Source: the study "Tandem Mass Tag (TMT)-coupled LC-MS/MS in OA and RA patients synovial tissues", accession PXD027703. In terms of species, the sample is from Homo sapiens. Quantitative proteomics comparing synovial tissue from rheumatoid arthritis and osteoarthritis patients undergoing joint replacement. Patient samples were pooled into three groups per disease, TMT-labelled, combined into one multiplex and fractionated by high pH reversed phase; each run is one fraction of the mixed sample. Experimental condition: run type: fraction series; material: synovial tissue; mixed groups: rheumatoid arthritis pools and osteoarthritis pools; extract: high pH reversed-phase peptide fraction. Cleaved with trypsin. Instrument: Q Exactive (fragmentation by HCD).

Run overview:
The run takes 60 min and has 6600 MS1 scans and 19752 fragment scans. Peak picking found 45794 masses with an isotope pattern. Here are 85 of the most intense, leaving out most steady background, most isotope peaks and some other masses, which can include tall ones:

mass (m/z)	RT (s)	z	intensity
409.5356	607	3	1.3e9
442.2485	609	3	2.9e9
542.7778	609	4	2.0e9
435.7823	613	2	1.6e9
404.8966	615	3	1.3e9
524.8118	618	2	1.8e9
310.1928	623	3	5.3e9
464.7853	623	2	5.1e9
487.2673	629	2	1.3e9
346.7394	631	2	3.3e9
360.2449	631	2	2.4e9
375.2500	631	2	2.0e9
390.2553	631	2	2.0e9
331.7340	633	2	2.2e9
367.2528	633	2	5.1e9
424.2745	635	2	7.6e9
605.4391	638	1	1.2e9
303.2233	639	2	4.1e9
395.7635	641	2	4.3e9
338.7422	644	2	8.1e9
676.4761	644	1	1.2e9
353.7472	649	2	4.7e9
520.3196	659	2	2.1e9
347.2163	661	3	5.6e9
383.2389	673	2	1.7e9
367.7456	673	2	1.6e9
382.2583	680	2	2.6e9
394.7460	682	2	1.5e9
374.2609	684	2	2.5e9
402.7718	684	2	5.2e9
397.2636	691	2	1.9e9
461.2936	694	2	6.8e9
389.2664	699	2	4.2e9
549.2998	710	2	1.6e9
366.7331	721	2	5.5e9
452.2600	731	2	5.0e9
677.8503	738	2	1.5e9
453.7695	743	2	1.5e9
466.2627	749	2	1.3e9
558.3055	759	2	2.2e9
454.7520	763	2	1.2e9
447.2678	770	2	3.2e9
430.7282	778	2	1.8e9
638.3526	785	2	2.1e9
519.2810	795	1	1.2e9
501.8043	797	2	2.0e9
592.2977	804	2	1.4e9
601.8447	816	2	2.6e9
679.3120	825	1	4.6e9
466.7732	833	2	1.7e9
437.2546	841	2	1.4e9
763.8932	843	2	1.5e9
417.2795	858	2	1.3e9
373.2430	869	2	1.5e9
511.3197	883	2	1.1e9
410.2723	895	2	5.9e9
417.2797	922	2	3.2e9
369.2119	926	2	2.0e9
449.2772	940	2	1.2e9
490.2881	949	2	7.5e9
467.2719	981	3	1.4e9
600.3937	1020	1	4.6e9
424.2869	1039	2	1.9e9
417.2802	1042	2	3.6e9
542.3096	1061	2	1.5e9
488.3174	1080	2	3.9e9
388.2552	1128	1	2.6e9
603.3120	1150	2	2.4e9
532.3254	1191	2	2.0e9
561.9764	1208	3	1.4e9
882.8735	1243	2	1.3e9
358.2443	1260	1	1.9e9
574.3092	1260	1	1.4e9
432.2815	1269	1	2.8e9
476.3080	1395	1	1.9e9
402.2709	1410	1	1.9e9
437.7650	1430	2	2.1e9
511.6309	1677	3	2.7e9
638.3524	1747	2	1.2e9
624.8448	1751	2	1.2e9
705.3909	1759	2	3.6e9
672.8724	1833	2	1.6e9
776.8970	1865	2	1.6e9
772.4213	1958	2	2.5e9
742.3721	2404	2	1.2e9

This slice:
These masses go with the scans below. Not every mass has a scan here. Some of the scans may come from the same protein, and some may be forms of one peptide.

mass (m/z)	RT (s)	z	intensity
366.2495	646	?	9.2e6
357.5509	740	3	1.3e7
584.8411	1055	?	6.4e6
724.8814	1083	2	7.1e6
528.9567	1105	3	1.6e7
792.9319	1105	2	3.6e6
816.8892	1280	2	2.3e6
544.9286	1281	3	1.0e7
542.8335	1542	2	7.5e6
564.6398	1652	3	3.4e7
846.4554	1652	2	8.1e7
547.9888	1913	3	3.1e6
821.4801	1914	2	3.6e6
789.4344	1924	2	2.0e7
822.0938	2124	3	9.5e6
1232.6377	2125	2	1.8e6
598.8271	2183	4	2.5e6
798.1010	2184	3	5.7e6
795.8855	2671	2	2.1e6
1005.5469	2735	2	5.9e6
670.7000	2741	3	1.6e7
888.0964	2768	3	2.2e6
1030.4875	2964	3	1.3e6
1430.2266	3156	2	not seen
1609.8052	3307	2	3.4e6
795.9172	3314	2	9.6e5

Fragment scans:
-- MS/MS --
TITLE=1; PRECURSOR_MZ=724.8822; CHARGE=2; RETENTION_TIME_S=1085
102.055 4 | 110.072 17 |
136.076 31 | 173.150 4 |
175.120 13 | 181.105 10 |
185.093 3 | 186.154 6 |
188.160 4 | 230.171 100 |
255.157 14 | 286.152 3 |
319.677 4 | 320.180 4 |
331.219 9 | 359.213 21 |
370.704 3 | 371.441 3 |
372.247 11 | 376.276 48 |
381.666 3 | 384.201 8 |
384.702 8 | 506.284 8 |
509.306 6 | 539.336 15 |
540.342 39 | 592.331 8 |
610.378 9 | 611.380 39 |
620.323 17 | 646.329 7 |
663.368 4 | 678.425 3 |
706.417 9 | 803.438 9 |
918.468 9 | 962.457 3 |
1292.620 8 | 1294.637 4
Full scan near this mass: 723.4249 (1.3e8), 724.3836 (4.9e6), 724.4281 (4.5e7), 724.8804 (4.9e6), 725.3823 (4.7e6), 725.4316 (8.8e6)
Annotation: 175.12 -> y1 +R, 803.44 -> y7, 918.47 -> y8 +D, 646.33 -> b4, 962.46 -> b7 +TSQ, 286.15 -> y2-NH3, 230.17 -> cleaved tag
Suggested sequence: (tmt)-SVDDTSQAIQR
Estimated confidence: 90%
Alternative assignments: none close
Protein: Collectin-12 (COLEC12, Q5KU26)

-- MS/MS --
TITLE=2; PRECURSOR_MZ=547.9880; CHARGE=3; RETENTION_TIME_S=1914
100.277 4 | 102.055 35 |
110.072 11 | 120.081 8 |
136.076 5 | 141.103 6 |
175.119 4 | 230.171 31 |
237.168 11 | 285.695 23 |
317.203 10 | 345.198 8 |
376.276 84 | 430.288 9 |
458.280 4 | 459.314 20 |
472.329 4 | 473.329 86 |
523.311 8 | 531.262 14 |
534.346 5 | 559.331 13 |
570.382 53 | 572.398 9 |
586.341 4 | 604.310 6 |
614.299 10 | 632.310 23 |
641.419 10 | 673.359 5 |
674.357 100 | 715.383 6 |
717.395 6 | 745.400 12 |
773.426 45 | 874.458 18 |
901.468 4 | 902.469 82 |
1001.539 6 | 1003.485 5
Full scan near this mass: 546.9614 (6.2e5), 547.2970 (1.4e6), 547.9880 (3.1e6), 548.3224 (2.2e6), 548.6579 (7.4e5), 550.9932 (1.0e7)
Annotation: 376.28 -> y1 +K(tmt), 473.33 -> y2 +P, 237.17 -> y2++, 570.38 -> y3 +P, 285.70 -> y3++, 641.42 -> y4 +A, 317.20 -> b1 +(tmt)-S, 430.29 -> b2 +I, 559.33 -> b3 +E, 674.36 -> b4 +D, 773.43 -> b5 +V, 902.47 -> b6 +E, 1001.54 -> b7 +V, 102.06 -> imm(E), 230.17 -> cleaved tag
Suggested sequence: (tmt)-SIEDVEVAPPK(tmt)
Estimated confidence: 99%
Alternative assignments: none close
Protein: All-trans-retinol dehydrogenase [NAD(+)] ADH1B (ADH1B, P00325)

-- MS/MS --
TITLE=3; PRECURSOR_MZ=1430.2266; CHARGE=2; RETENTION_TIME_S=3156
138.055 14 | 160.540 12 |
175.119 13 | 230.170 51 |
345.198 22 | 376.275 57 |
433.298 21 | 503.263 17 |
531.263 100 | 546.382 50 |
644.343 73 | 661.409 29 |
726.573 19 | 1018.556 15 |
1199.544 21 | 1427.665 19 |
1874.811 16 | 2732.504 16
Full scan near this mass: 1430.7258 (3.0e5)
Annotation: 376.28 -> y1 +K(tmt), 433.30 -> y2 +G, 546.38 -> y3 +L, 661.41 -> y4 +D, 1018.56 -> y7 +ELD, 345.20 -> b1 +(tmt)-D, 531.26 -> b3 +GE, 644.34 -> b4 +L, 1199.54 -> b9, 1427.67 -> b11 +ID, 503.26 -> a3, 230.17 -> cleaved tag
Suggested sequence: (tmt)-DGELPVEDDIDLSDVELDDLGK(tmt)
Estimated confidence: 90%
Alternative assignments: none close
Protein: Protein disulfide-isomerase A6 (PDIA6, Q15084)

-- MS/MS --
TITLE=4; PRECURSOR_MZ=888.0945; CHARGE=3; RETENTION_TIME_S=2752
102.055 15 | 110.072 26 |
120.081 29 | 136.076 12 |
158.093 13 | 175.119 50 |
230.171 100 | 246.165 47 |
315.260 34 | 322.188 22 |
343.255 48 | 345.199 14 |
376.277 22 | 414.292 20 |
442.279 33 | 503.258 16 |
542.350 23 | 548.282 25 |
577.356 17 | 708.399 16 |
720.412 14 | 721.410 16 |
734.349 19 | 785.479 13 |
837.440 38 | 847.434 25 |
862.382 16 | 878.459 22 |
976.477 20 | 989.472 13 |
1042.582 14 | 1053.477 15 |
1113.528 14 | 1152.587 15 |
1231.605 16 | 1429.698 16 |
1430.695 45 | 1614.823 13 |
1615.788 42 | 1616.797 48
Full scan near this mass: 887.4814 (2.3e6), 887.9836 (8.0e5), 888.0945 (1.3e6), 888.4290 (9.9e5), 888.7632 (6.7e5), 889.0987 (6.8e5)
Annotation: 175.12 -> y1 +R, 322.19 -> y2 +F, 548.28 -> y4 +PE, 734.35 -> y6 +GE, 847.43 -> y7 +L, 976.48 -> y8 +E, 1113.53 -> y9 +H, 343.26 -> b1 +(tmt)-I, 577.36 -> b3 +YA, 708.40 -> b4 +M, 837.44 -> b5 +E, 1152.59 -> b8 +ISD, 158.09 -> y1-NH3, 315.26 -> a1, 102.06 -> imm(E), 110.07 -> imm(H), 120.08 -> imm(F), 136.08 -> imm(Y), 230.17 -> cleaved tag
Suggested sequence: (tmt)-IYAMEISDNPGEHELGEPEFR
Estimated confidence: 98%
Alternative assignments: none close
Protein: Adipocyte enhancer-binding protein 1 (AEBP1, Q8IUX7)

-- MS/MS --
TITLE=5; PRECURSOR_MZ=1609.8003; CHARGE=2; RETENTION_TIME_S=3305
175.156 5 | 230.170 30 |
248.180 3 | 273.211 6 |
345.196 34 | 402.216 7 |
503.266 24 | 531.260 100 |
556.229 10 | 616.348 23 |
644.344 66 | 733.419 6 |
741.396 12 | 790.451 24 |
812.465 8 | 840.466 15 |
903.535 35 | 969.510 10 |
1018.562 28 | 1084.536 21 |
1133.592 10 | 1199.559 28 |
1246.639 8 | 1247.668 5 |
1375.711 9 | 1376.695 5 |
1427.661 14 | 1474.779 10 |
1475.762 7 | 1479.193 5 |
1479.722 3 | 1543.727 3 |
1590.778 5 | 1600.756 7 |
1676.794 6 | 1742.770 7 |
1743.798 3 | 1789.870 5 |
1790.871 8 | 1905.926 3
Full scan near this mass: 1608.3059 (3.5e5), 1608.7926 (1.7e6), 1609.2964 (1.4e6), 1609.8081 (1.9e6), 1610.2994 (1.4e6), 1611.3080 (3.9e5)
Annotation: 733.42 -> y4, 790.45 -> y5 +G, 903.54 -> y6 +L, 1018.56 -> y7 +D, 1133.59 -> y8 +D, 1375.71 -> y10 +EL, 1474.78 -> y11 +V, 345.20 -> b1 +(tmt)-D, 402.22 -> b2 +G, 531.26 -> b3 +E, 644.34 -> b4 +L, 741.40 -> b5 +P, 840.47 -> b6 +V, 969.51 -> b7 +E, 1084.54 -> b8 +D, 1199.56 -> b9 +D, 1427.66 -> b11 +ID, 503.27 -> a3, 616.35 -> a4, 812.47 -> a6, 230.17 -> cleaved tag
Suggested sequence: (tmt)-DGELPVEDDIDLSDVELDDLGK(tmt)DEL via the M+2 peak
Estimated confidence: 99%
Alternative assignments: none close
Protein: Protein disulfide-isomerase A6 (PDIA6, Q15084)

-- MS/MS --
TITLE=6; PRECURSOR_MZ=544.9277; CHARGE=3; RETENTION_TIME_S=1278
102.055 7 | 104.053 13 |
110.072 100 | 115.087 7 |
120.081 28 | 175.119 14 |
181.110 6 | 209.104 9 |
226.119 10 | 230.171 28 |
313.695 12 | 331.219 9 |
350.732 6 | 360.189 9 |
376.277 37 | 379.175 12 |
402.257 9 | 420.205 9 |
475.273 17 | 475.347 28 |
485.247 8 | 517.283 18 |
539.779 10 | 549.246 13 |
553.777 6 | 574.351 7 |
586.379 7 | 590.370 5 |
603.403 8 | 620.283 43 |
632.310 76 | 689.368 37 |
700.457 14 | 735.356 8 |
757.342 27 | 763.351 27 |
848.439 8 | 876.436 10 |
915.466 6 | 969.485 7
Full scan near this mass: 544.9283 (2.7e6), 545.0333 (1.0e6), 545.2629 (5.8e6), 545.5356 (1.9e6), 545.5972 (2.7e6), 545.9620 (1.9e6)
Annotation: 175.12 -> y1 +R, 420.21 -> y3 +NM, 549.25 -> y4 +E, 620.28 -> y5 +A, 757.34 -> y6 +H, 379.18 -> y6++, 331.22 -> b1 +(tmt)-T, 402.26 -> b2 +A, 517.28 -> b3 +N(deam), 632.31 -> b4 +D, 763.35 -> b5 +M, 876.44 -> b6 +I, 735.36 -> a5, 848.44 -> a6, 181.11 -> int. HA-CO, 209.10 -> int. HA, 102.06 -> imm(E), 104.05 -> imm(M), 110.07 -> imm(H), 230.17 -> cleaved tag
Suggested sequence: (tmt)-TAN(deam)DMIHAENMR
Estimated confidence: 99%
Alternative assignments: none close
Protein: Moesin (MSN, P26038)

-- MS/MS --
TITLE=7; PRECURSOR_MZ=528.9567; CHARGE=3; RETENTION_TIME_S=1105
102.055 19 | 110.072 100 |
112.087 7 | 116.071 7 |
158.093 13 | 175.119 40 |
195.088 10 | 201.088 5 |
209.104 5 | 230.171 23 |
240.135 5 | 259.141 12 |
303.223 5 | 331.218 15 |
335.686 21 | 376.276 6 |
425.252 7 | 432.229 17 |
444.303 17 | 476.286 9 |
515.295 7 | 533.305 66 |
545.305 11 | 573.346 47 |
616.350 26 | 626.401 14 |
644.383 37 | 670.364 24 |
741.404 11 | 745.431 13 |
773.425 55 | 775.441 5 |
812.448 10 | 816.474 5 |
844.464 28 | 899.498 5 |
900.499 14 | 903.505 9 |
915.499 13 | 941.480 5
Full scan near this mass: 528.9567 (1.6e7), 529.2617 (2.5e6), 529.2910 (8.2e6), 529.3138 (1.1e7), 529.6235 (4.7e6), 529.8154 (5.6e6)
Annotation: 175.12 -> y1 +R, 476.29 -> y4 +TVT, 533.31 -> y5 +G, 670.36 -> y6 +H, 335.69 -> y6++, 741.40 -> y7 +A, 941.48 -> y9 +EA, 331.22 -> b1 +(tmt)-T, 444.30 -> b2 +I, 573.35 -> b3 +E, 644.38 -> b4 +A, 773.43 -> b5 +E, 844.46 -> b6 +A, 915.50 -> b7 +A, 158.09 -> y1-NH3, 259.14 -> y2-NH3, 515.30 -> y5-H2O, 303.22 -> a1, 745.43 -> a5, 195.09 -> int. HG, 201.09 -> int. EA, 209.10 -> int. AH, 102.06 -> imm(E), 110.07 -> imm(H), 112.09 -> imm(R-NH3), 230.17 -> cleaved tag
Suggested sequence: (tmt)-TIEAEAAHGTVTR
Estimated confidence: 99%
Alternative assignments: none close
Protein: Isocitrate dehydrogenase [NADP], mitochondrial (IDH2, P48735)

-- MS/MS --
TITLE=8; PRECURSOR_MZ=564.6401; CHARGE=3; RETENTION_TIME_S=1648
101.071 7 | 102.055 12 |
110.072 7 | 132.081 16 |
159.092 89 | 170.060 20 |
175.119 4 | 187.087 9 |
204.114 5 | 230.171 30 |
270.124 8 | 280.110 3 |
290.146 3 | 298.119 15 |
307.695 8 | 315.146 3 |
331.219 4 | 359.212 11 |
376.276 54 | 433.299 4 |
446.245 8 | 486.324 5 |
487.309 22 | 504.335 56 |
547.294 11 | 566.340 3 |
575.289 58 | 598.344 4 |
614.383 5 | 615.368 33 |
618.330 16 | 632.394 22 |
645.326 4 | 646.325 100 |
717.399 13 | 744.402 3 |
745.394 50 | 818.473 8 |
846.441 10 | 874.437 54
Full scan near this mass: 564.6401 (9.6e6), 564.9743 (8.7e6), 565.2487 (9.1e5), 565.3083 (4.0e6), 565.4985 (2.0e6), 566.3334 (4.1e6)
Annotation: 376.28 -> y1 +K(tmt), 504.34 -> y2 +Q, 632.39 -> y3 +Q, 818.47 -> y4 +W, 359.21 -> b1 +(tmt)-E, 446.25 -> b2 +S, 575.29 -> b3 +E, 646.33 -> b4 +A, 745.39 -> b5 +V, 874.44 -> b6 +E, 486.32 -> y2-H2O, 487.31 -> y2-NH3, 614.38 -> y3-H2O, 615.37 -> y3-NH3, 331.22 -> a1, 547.29 -> a3, 618.33 -> a4, 717.40 -> a5, 846.44 -> a6, 315.15 -> int. WQ, 101.07 -> imm(Q), 102.06 -> imm(E), 159.09 -> imm(W), 230.17 -> cleaved tag
Suggested sequence: (tmt)-ESEAVEWQQK(tmt)
Estimated confidence: 99%
Alternative assignments: none close
Protein: Moesin (MSN, P26038)

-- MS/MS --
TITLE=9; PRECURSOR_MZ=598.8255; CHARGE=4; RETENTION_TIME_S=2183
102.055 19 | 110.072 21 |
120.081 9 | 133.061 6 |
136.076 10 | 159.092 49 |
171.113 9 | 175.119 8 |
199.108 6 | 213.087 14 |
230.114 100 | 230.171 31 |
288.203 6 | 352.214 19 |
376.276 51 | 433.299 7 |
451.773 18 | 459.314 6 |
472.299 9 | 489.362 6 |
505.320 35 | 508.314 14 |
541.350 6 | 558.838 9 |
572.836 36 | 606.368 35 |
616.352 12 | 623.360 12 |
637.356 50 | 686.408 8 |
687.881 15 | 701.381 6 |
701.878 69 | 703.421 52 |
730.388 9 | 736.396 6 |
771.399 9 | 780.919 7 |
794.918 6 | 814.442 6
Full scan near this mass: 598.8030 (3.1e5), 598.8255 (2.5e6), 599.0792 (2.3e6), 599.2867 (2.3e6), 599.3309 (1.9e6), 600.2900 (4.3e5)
Annotation: 376.28 -> y1 +K(tmt), 505.32 -> y2 +E, 606.37 -> y3 +T, 703.42 -> y4 +P, 352.21 -> y4++, 451.77 -> b4++, 508.31 -> b5++ +L, 572.84 -> b6++ +E, 637.36 -> b7++ +E, 701.88 -> b8++ +E, 794.92 -> b9++ +W, 171.11 -> int. TP-CO, 199.11 -> int. TP, 102.06 -> imm(E), 159.09 -> imm(W), 230.17 -> cleaved tag
Suggested sequence: (tmt)-K(tmt)GEELEEEWTPTEK(tmt)
Estimated confidence: 99%
Alternative assignments: none close
Protein: Adipocyte enhancer-binding protein 1 (AEBP1, Q8IUX7)

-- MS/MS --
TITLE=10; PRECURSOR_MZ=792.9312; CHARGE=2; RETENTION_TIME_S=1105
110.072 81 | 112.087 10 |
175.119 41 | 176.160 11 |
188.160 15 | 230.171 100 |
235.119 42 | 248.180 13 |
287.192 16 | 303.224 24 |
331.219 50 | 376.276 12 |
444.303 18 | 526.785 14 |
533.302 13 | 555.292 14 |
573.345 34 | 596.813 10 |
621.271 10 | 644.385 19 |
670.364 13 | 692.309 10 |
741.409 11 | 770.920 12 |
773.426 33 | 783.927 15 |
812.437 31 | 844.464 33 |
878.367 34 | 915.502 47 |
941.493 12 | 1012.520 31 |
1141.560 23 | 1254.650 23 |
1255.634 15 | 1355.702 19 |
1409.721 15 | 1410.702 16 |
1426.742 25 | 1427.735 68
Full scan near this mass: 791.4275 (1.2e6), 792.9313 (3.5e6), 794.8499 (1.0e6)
The same neutral mass as scan 7, at another charge and at about the same time. Shared peaks include scan 7's b5, b6, b7, y1, y5, y6, y7 and y9.
Annotation: 175.12 -> y1 +R, 533.30 -> y5, 670.36 -> y6 +H, 741.41 -> y7 +A, 812.44 -> y8 +A, 941.49 -> y9 +E, 1012.52 -> y10 +A, 1141.56 -> y11 +E, 1254.65 -> y12 +I, 331.22 -> b1 +(tmt)-T, 444.30 -> b2 +I, 573.35 -> b3 +E, 644.39 -> b4 +A, 773.43 -> b5 +E, 844.46 -> b6 +A, 915.50 -> b7 +A, 526.79 -> b8++ +H, 555.29 -> b9++ +G, 596.81 -> b10-H2O++, 303.22 -> a1, 783.93 -> p-H2O++, 110.07 -> imm(H), 112.09 -> imm(R-NH3), 230.17 -> cleaved tag
Suggested sequence: (tmt)-TIEAEAAHGTVTR
Estimated confidence: 99%
Alternative assignments: none close
Protein: Isocitrate dehydrogenase [NADP], mitochondrial (IDH2, P48735)

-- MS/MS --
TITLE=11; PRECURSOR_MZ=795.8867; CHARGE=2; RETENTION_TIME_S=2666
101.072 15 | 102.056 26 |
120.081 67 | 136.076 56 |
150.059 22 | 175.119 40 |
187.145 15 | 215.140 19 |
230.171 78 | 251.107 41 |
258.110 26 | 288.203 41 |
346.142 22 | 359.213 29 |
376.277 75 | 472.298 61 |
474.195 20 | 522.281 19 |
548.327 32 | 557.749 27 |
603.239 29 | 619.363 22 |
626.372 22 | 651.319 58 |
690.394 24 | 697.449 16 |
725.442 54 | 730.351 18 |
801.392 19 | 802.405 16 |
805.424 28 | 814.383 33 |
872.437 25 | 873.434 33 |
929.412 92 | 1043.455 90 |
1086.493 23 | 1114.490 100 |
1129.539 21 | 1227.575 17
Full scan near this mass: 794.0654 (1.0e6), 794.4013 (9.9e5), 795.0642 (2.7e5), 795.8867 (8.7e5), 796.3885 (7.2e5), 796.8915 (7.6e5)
Annotation: 150.06 -> y1 +M, 251.11 -> y2 +T, 522.28 -> b2 +(tmt)-YE, 651.32 -> b3 +E, 814.38 -> b4 +Y, 929.41 -> b5 +D, 1043.46 -> b6 +N, 1114.49 -> b7 +A, 1227.58 -> b8 +I, 1086.49 -> a7, 102.06 -> imm(E), 136.08 -> imm(Y), 230.17 -> cleaved tag
Suggested sequence: (tmt)-YEEYDNAIITM
Estimated confidence: 99%
Alternative assignments: none close
Protein: Clathrin heavy chain 1 (CLTC, Q00610)

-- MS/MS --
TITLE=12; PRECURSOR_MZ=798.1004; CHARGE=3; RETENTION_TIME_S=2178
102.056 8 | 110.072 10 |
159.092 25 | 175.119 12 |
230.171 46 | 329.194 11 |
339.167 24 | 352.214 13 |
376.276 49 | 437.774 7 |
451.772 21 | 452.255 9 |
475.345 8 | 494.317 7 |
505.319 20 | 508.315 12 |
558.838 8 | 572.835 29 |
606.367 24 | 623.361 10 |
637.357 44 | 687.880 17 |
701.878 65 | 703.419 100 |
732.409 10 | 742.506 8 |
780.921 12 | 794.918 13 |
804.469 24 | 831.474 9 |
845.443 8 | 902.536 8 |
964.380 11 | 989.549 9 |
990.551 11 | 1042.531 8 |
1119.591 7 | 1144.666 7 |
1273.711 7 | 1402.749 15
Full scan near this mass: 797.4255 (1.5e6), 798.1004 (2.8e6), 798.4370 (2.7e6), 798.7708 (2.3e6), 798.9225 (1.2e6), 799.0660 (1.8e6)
The same neutral mass as scan 9, at another charge and at about the same time. Shared peaks include scan 9's b7++, b8++, b9++, y1, y2, y3, y4 and y4++.
Annotation: 376.28 -> y1 +K(tmt), 505.32 -> y2 +E, 606.37 -> y3 +T, 703.42 -> y4 +P, 352.21 -> y4++, 804.47 -> y5 +T, 990.55 -> y6 +W, 1119.59 -> y7 +E, 902.54 -> b4, 451.77 -> b4++, 508.32 -> b5++ +L, 1144.67 -> b6 +E, 572.84 -> b6++, 1273.71 -> b7 +E, 637.36 -> b7++, 1402.75 -> b8 +E, 701.88 -> b8++, 794.92 -> b9++ +W, 845.44 -> b10++ +T, 102.06 -> imm(E), 159.09 -> imm(W), 230.17 -> cleaved tag
Suggested sequence: (tmt)-K(tmt)GEELEEEWTPTEK(tmt)
Estimated confidence: 99%
Alternative assignments: none close
Protein: Adipocyte enhancer-binding protein 1 (AEBP1, Q8IUX7)

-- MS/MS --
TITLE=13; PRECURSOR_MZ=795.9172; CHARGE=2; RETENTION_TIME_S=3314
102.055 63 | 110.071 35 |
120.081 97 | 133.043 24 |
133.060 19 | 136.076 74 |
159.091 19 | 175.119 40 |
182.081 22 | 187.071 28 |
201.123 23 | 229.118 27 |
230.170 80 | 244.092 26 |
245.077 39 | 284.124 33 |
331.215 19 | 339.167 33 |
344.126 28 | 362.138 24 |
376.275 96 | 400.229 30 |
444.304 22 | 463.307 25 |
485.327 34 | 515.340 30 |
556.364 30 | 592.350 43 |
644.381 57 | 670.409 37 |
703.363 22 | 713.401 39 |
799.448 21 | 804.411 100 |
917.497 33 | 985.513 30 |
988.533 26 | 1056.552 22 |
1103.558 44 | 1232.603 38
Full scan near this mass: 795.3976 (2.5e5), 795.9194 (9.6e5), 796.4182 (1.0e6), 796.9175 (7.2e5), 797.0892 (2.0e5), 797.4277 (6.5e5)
Annotation: 133.06 -> y1 +N, 331.22 -> b1 +(tmt)-T, 444.30 -> b2 +I, 515.34 -> b3 +A, 644.38 -> b4 +E, 804.41 -> b5 +C(cam), 917.50 -> b6 +L, 988.53 -> b7 +A, 1103.56 -> b8 +D, 1232.60 -> b9 +E, 229.12 -> y2-NH3, 102.06 -> imm(E), 133.04 -> imm(C(cam)), 230.17 -> cleaved tag
Suggested sequence: (tmt)-TIAEC(cam)LADELIN
Estimated confidence: 99%
Alternative assignments: none close
Protein: Small ribosomal subunit protein uS7 (RPS5, P46782)

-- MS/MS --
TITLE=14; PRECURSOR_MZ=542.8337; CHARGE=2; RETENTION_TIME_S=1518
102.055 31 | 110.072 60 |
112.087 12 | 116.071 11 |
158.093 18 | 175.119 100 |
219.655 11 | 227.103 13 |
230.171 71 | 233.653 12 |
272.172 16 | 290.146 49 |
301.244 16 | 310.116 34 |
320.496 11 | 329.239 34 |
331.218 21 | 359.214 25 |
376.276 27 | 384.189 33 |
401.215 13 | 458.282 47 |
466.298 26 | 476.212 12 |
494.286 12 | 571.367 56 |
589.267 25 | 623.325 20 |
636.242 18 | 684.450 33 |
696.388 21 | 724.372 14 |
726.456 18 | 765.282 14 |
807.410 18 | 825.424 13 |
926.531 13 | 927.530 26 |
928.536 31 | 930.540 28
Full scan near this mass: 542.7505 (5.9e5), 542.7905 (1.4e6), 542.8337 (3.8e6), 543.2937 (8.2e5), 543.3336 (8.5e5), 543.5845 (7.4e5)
Annotation: 175.12 -> y1 +R, 401.22 -> y3 +PE, 726.46 -> y6 +VIL, 359.21 -> b1 +(tmt)-E, 458.28 -> b2 +V, 571.37 -> b3 +I, 684.45 -> b4 +L, 158.09 -> y1-NH3, 384.19 -> y3-NH3, 331.22 -> a1, 102.06 -> imm(E), 112.09 -> imm(R-NH3), 230.17 -> cleaved tag
Suggested sequence: (tmt)-EVILPER
Estimated confidence: 85%
Alternative assignments: (tmt)-EVIIPER - 10%
Mass alone cannot separate the I and L versions.
Protein: Beta-glucuronidase (GUSB, P08236) (or a close relative)

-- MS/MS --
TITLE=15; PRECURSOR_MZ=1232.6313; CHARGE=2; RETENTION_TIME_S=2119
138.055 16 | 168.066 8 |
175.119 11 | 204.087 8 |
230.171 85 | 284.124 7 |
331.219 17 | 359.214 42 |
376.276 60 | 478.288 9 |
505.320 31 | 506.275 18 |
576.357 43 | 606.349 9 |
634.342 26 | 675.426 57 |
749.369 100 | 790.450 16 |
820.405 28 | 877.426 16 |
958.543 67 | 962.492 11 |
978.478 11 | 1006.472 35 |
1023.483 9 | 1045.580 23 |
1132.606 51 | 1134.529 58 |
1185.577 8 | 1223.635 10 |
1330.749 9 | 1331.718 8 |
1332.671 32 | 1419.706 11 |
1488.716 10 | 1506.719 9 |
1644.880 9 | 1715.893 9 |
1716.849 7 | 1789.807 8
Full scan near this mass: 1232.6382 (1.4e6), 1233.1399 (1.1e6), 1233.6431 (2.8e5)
Annotation: 376.28 -> y1 +K(tmt), 505.32 -> y2 +E, 576.36 -> y3 +A, 675.43 -> y4 +V, 790.45 -> y5 +D, 958.54 -> y7 +PA, 1045.58 -> y8 +S, 1132.61 -> y9 +S, 1330.75 -> y11 +VV, 1644.88 -> y14 +GEQ, 1715.89 -> y15 +A, 359.21 -> b1 +(tmt)-E, 634.34 -> b3 +FQ, 749.37 -> b4 +D, 820.41 -> b5 +A, 877.43 -> b6 +G, 1006.47 -> b7 +E, 1134.53 -> b8 +Q, 1332.67 -> b10 +VV, 1419.71 -> b11 +S, 1506.72 -> b12 +S, 1488.72 -> b12-H2O, 331.22 -> a1, 478.29 -> a2, 606.35 -> a3, 978.48 -> a7, 1223.64 -> p-H2O++, 284.12 -> int. PAD, 230.17 -> cleaved tag
Suggested sequence: (tmt)-EFQDAGEQVVSSPADVAEK(tmt)
Estimated confidence: 99%
Alternative assignments: none close
Protein: 3-hydroxyisobutyrate dehydrogenase, mitochondrial (HIBADH, P31937)

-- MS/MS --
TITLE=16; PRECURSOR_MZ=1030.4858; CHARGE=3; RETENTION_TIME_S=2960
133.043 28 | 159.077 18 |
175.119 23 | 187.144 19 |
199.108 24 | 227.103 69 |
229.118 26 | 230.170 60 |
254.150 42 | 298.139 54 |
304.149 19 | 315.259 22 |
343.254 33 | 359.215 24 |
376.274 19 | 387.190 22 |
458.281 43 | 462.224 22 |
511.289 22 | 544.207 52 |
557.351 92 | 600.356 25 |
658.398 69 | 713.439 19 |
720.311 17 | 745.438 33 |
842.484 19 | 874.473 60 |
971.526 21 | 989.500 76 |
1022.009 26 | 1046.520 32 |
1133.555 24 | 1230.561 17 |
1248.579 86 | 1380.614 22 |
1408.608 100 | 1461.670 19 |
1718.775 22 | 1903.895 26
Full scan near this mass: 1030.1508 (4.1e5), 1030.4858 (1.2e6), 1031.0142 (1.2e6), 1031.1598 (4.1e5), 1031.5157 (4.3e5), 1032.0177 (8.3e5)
Annotation: none
Suggested sequence: not identified

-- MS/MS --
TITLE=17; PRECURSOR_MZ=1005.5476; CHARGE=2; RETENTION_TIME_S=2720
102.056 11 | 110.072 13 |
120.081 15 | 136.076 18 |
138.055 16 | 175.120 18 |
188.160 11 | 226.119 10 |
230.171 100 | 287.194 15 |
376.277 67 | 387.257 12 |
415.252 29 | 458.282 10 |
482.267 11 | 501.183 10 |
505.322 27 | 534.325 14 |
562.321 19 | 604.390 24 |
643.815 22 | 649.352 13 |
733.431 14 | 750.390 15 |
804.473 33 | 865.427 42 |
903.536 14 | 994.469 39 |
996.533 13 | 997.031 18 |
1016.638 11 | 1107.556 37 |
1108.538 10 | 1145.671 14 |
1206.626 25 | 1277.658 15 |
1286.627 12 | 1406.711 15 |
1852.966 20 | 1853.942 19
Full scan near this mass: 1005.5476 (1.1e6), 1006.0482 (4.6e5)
Annotation: 376.28 -> y1 +K(tmt), 505.32 -> y2 +E, 604.39 -> y3 +V, 733.43 -> y4 +E, 804.47 -> y5 +A, 903.54 -> y6 +V, 1145.67 -> y8 +EL, 287.19 -> b1 +(tmt)-G, 415.25 -> b2 +Q, 562.32 -> b3 +F, 649.35 -> b4 +S, 750.39 -> b5 +T, 865.43 -> b6 +D, 994.47 -> b7 +E, 1107.56 -> b8 +L, 1206.63 -> b9 +V, 1277.66 -> b10 +A, 1406.71 -> b11 +E, 387.26 -> a2, 534.33 -> a3, 996.53 -> p-H2O++, 997.03 -> p-NH3++, 102.06 -> imm(E), 120.08 -> imm(F), 230.17 -> cleaved tag
Suggested sequence: (tmt)-GQFSTDELVAEVEK(tmt)
Estimated confidence: 99%
Alternative assignments: none close
Protein: Clathrin heavy chain 1 (CLTC, Q00610) (or a close relative)

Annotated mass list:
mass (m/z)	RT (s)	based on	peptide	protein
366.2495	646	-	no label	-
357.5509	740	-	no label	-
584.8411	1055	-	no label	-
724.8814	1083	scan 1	(tmt)-SVDDTSQAIQR	COLEC12
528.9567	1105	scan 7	(tmt)-TIEAEAAHGTVTR	IDH2
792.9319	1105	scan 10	(tmt)-TIEAEAAHGTVTR	IDH2
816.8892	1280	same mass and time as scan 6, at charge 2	(tmt)-TAN(deam)DMIHAENMR	MSN
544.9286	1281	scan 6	(tmt)-TAN(deam)DMIHAENMR	MSN
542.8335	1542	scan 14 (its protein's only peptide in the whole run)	(tmt)-EVILPER	GUSB (or a close relative) (rests on one peptide)
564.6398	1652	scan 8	(tmt)-ESEAVEWQQK(tmt)	MSN
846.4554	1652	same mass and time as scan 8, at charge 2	(tmt)-ESEAVEWQQK(tmt)	MSN
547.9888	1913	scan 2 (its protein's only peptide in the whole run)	(tmt)-SIEDVEVAPPK(tmt)	ADH1B (rests on one peptide)
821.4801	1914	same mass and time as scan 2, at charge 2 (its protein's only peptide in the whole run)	(tmt)-SIEDVEVAPPK(tmt)	ADH1B (rests on one peptide)
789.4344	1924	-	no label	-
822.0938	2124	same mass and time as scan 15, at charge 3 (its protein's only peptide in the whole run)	(tmt)-EFQDAGEQVVSSPADVAEK(tmt)	HIBADH (rests on one peptide)
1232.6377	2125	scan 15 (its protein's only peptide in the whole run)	(tmt)-EFQDAGEQVVSSPADVAEK(tmt)	HIBADH (rests on one peptide)
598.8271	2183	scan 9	(tmt)-K(tmt)GEELEEEWTPTEK(tmt)	AEBP1
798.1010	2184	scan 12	(tmt)-K(tmt)GEELEEEWTPTEK(tmt)	AEBP1
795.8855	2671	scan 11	(tmt)-YEEYDNAIITM	CLTC
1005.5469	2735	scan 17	(tmt)-GQFSTDELVAEVEK(tmt)	CLTC (or a close relative)
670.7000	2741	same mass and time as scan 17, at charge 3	(tmt)-GQFSTDELVAEVEK(tmt)	CLTC (or a close relative)
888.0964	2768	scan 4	(tmt)-IYAMEISDNPGEHELGEPEFR	AEBP1
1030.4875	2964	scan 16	no label	-
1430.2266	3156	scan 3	(tmt)-DGELPVEDDIDLSDVELDDLGK(tmt)	PDIA6
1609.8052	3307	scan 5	(tmt)-DGELPVEDDIDLSDVELDDLGK(tmt)DEL via the M+2 peak	PDIA6
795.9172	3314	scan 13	(tmt)-TIAEC(cam)LADELIN	RPS5

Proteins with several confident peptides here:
- Scans 3 and 5: 2 peptides of Protein disulfide-isomerase A6 (PDIA6, Q15084). These scans cover residues 416-440 of its 440 residues.
- Scans 4, 9 and 12: 2 peptides of Adipocyte enhancer-binding protein 1 (AEBP1, Q8IUX7). These scans cover residues 369-382 and 599-619 of its 1158 residues.
- Scans 6 and 8: 2 peptides of Moesin (MSN, P26038). These scans cover residues 439-448 and 539-550 of its 577 residues.
- Scans 11 and 17: 2 peptides of Clathrin heavy chain 1 (CLTC, Q00610). These scans cover residues 838-851 and 1368-1378 of its 1675 residues. 1 of the peptides could also come from a close relative.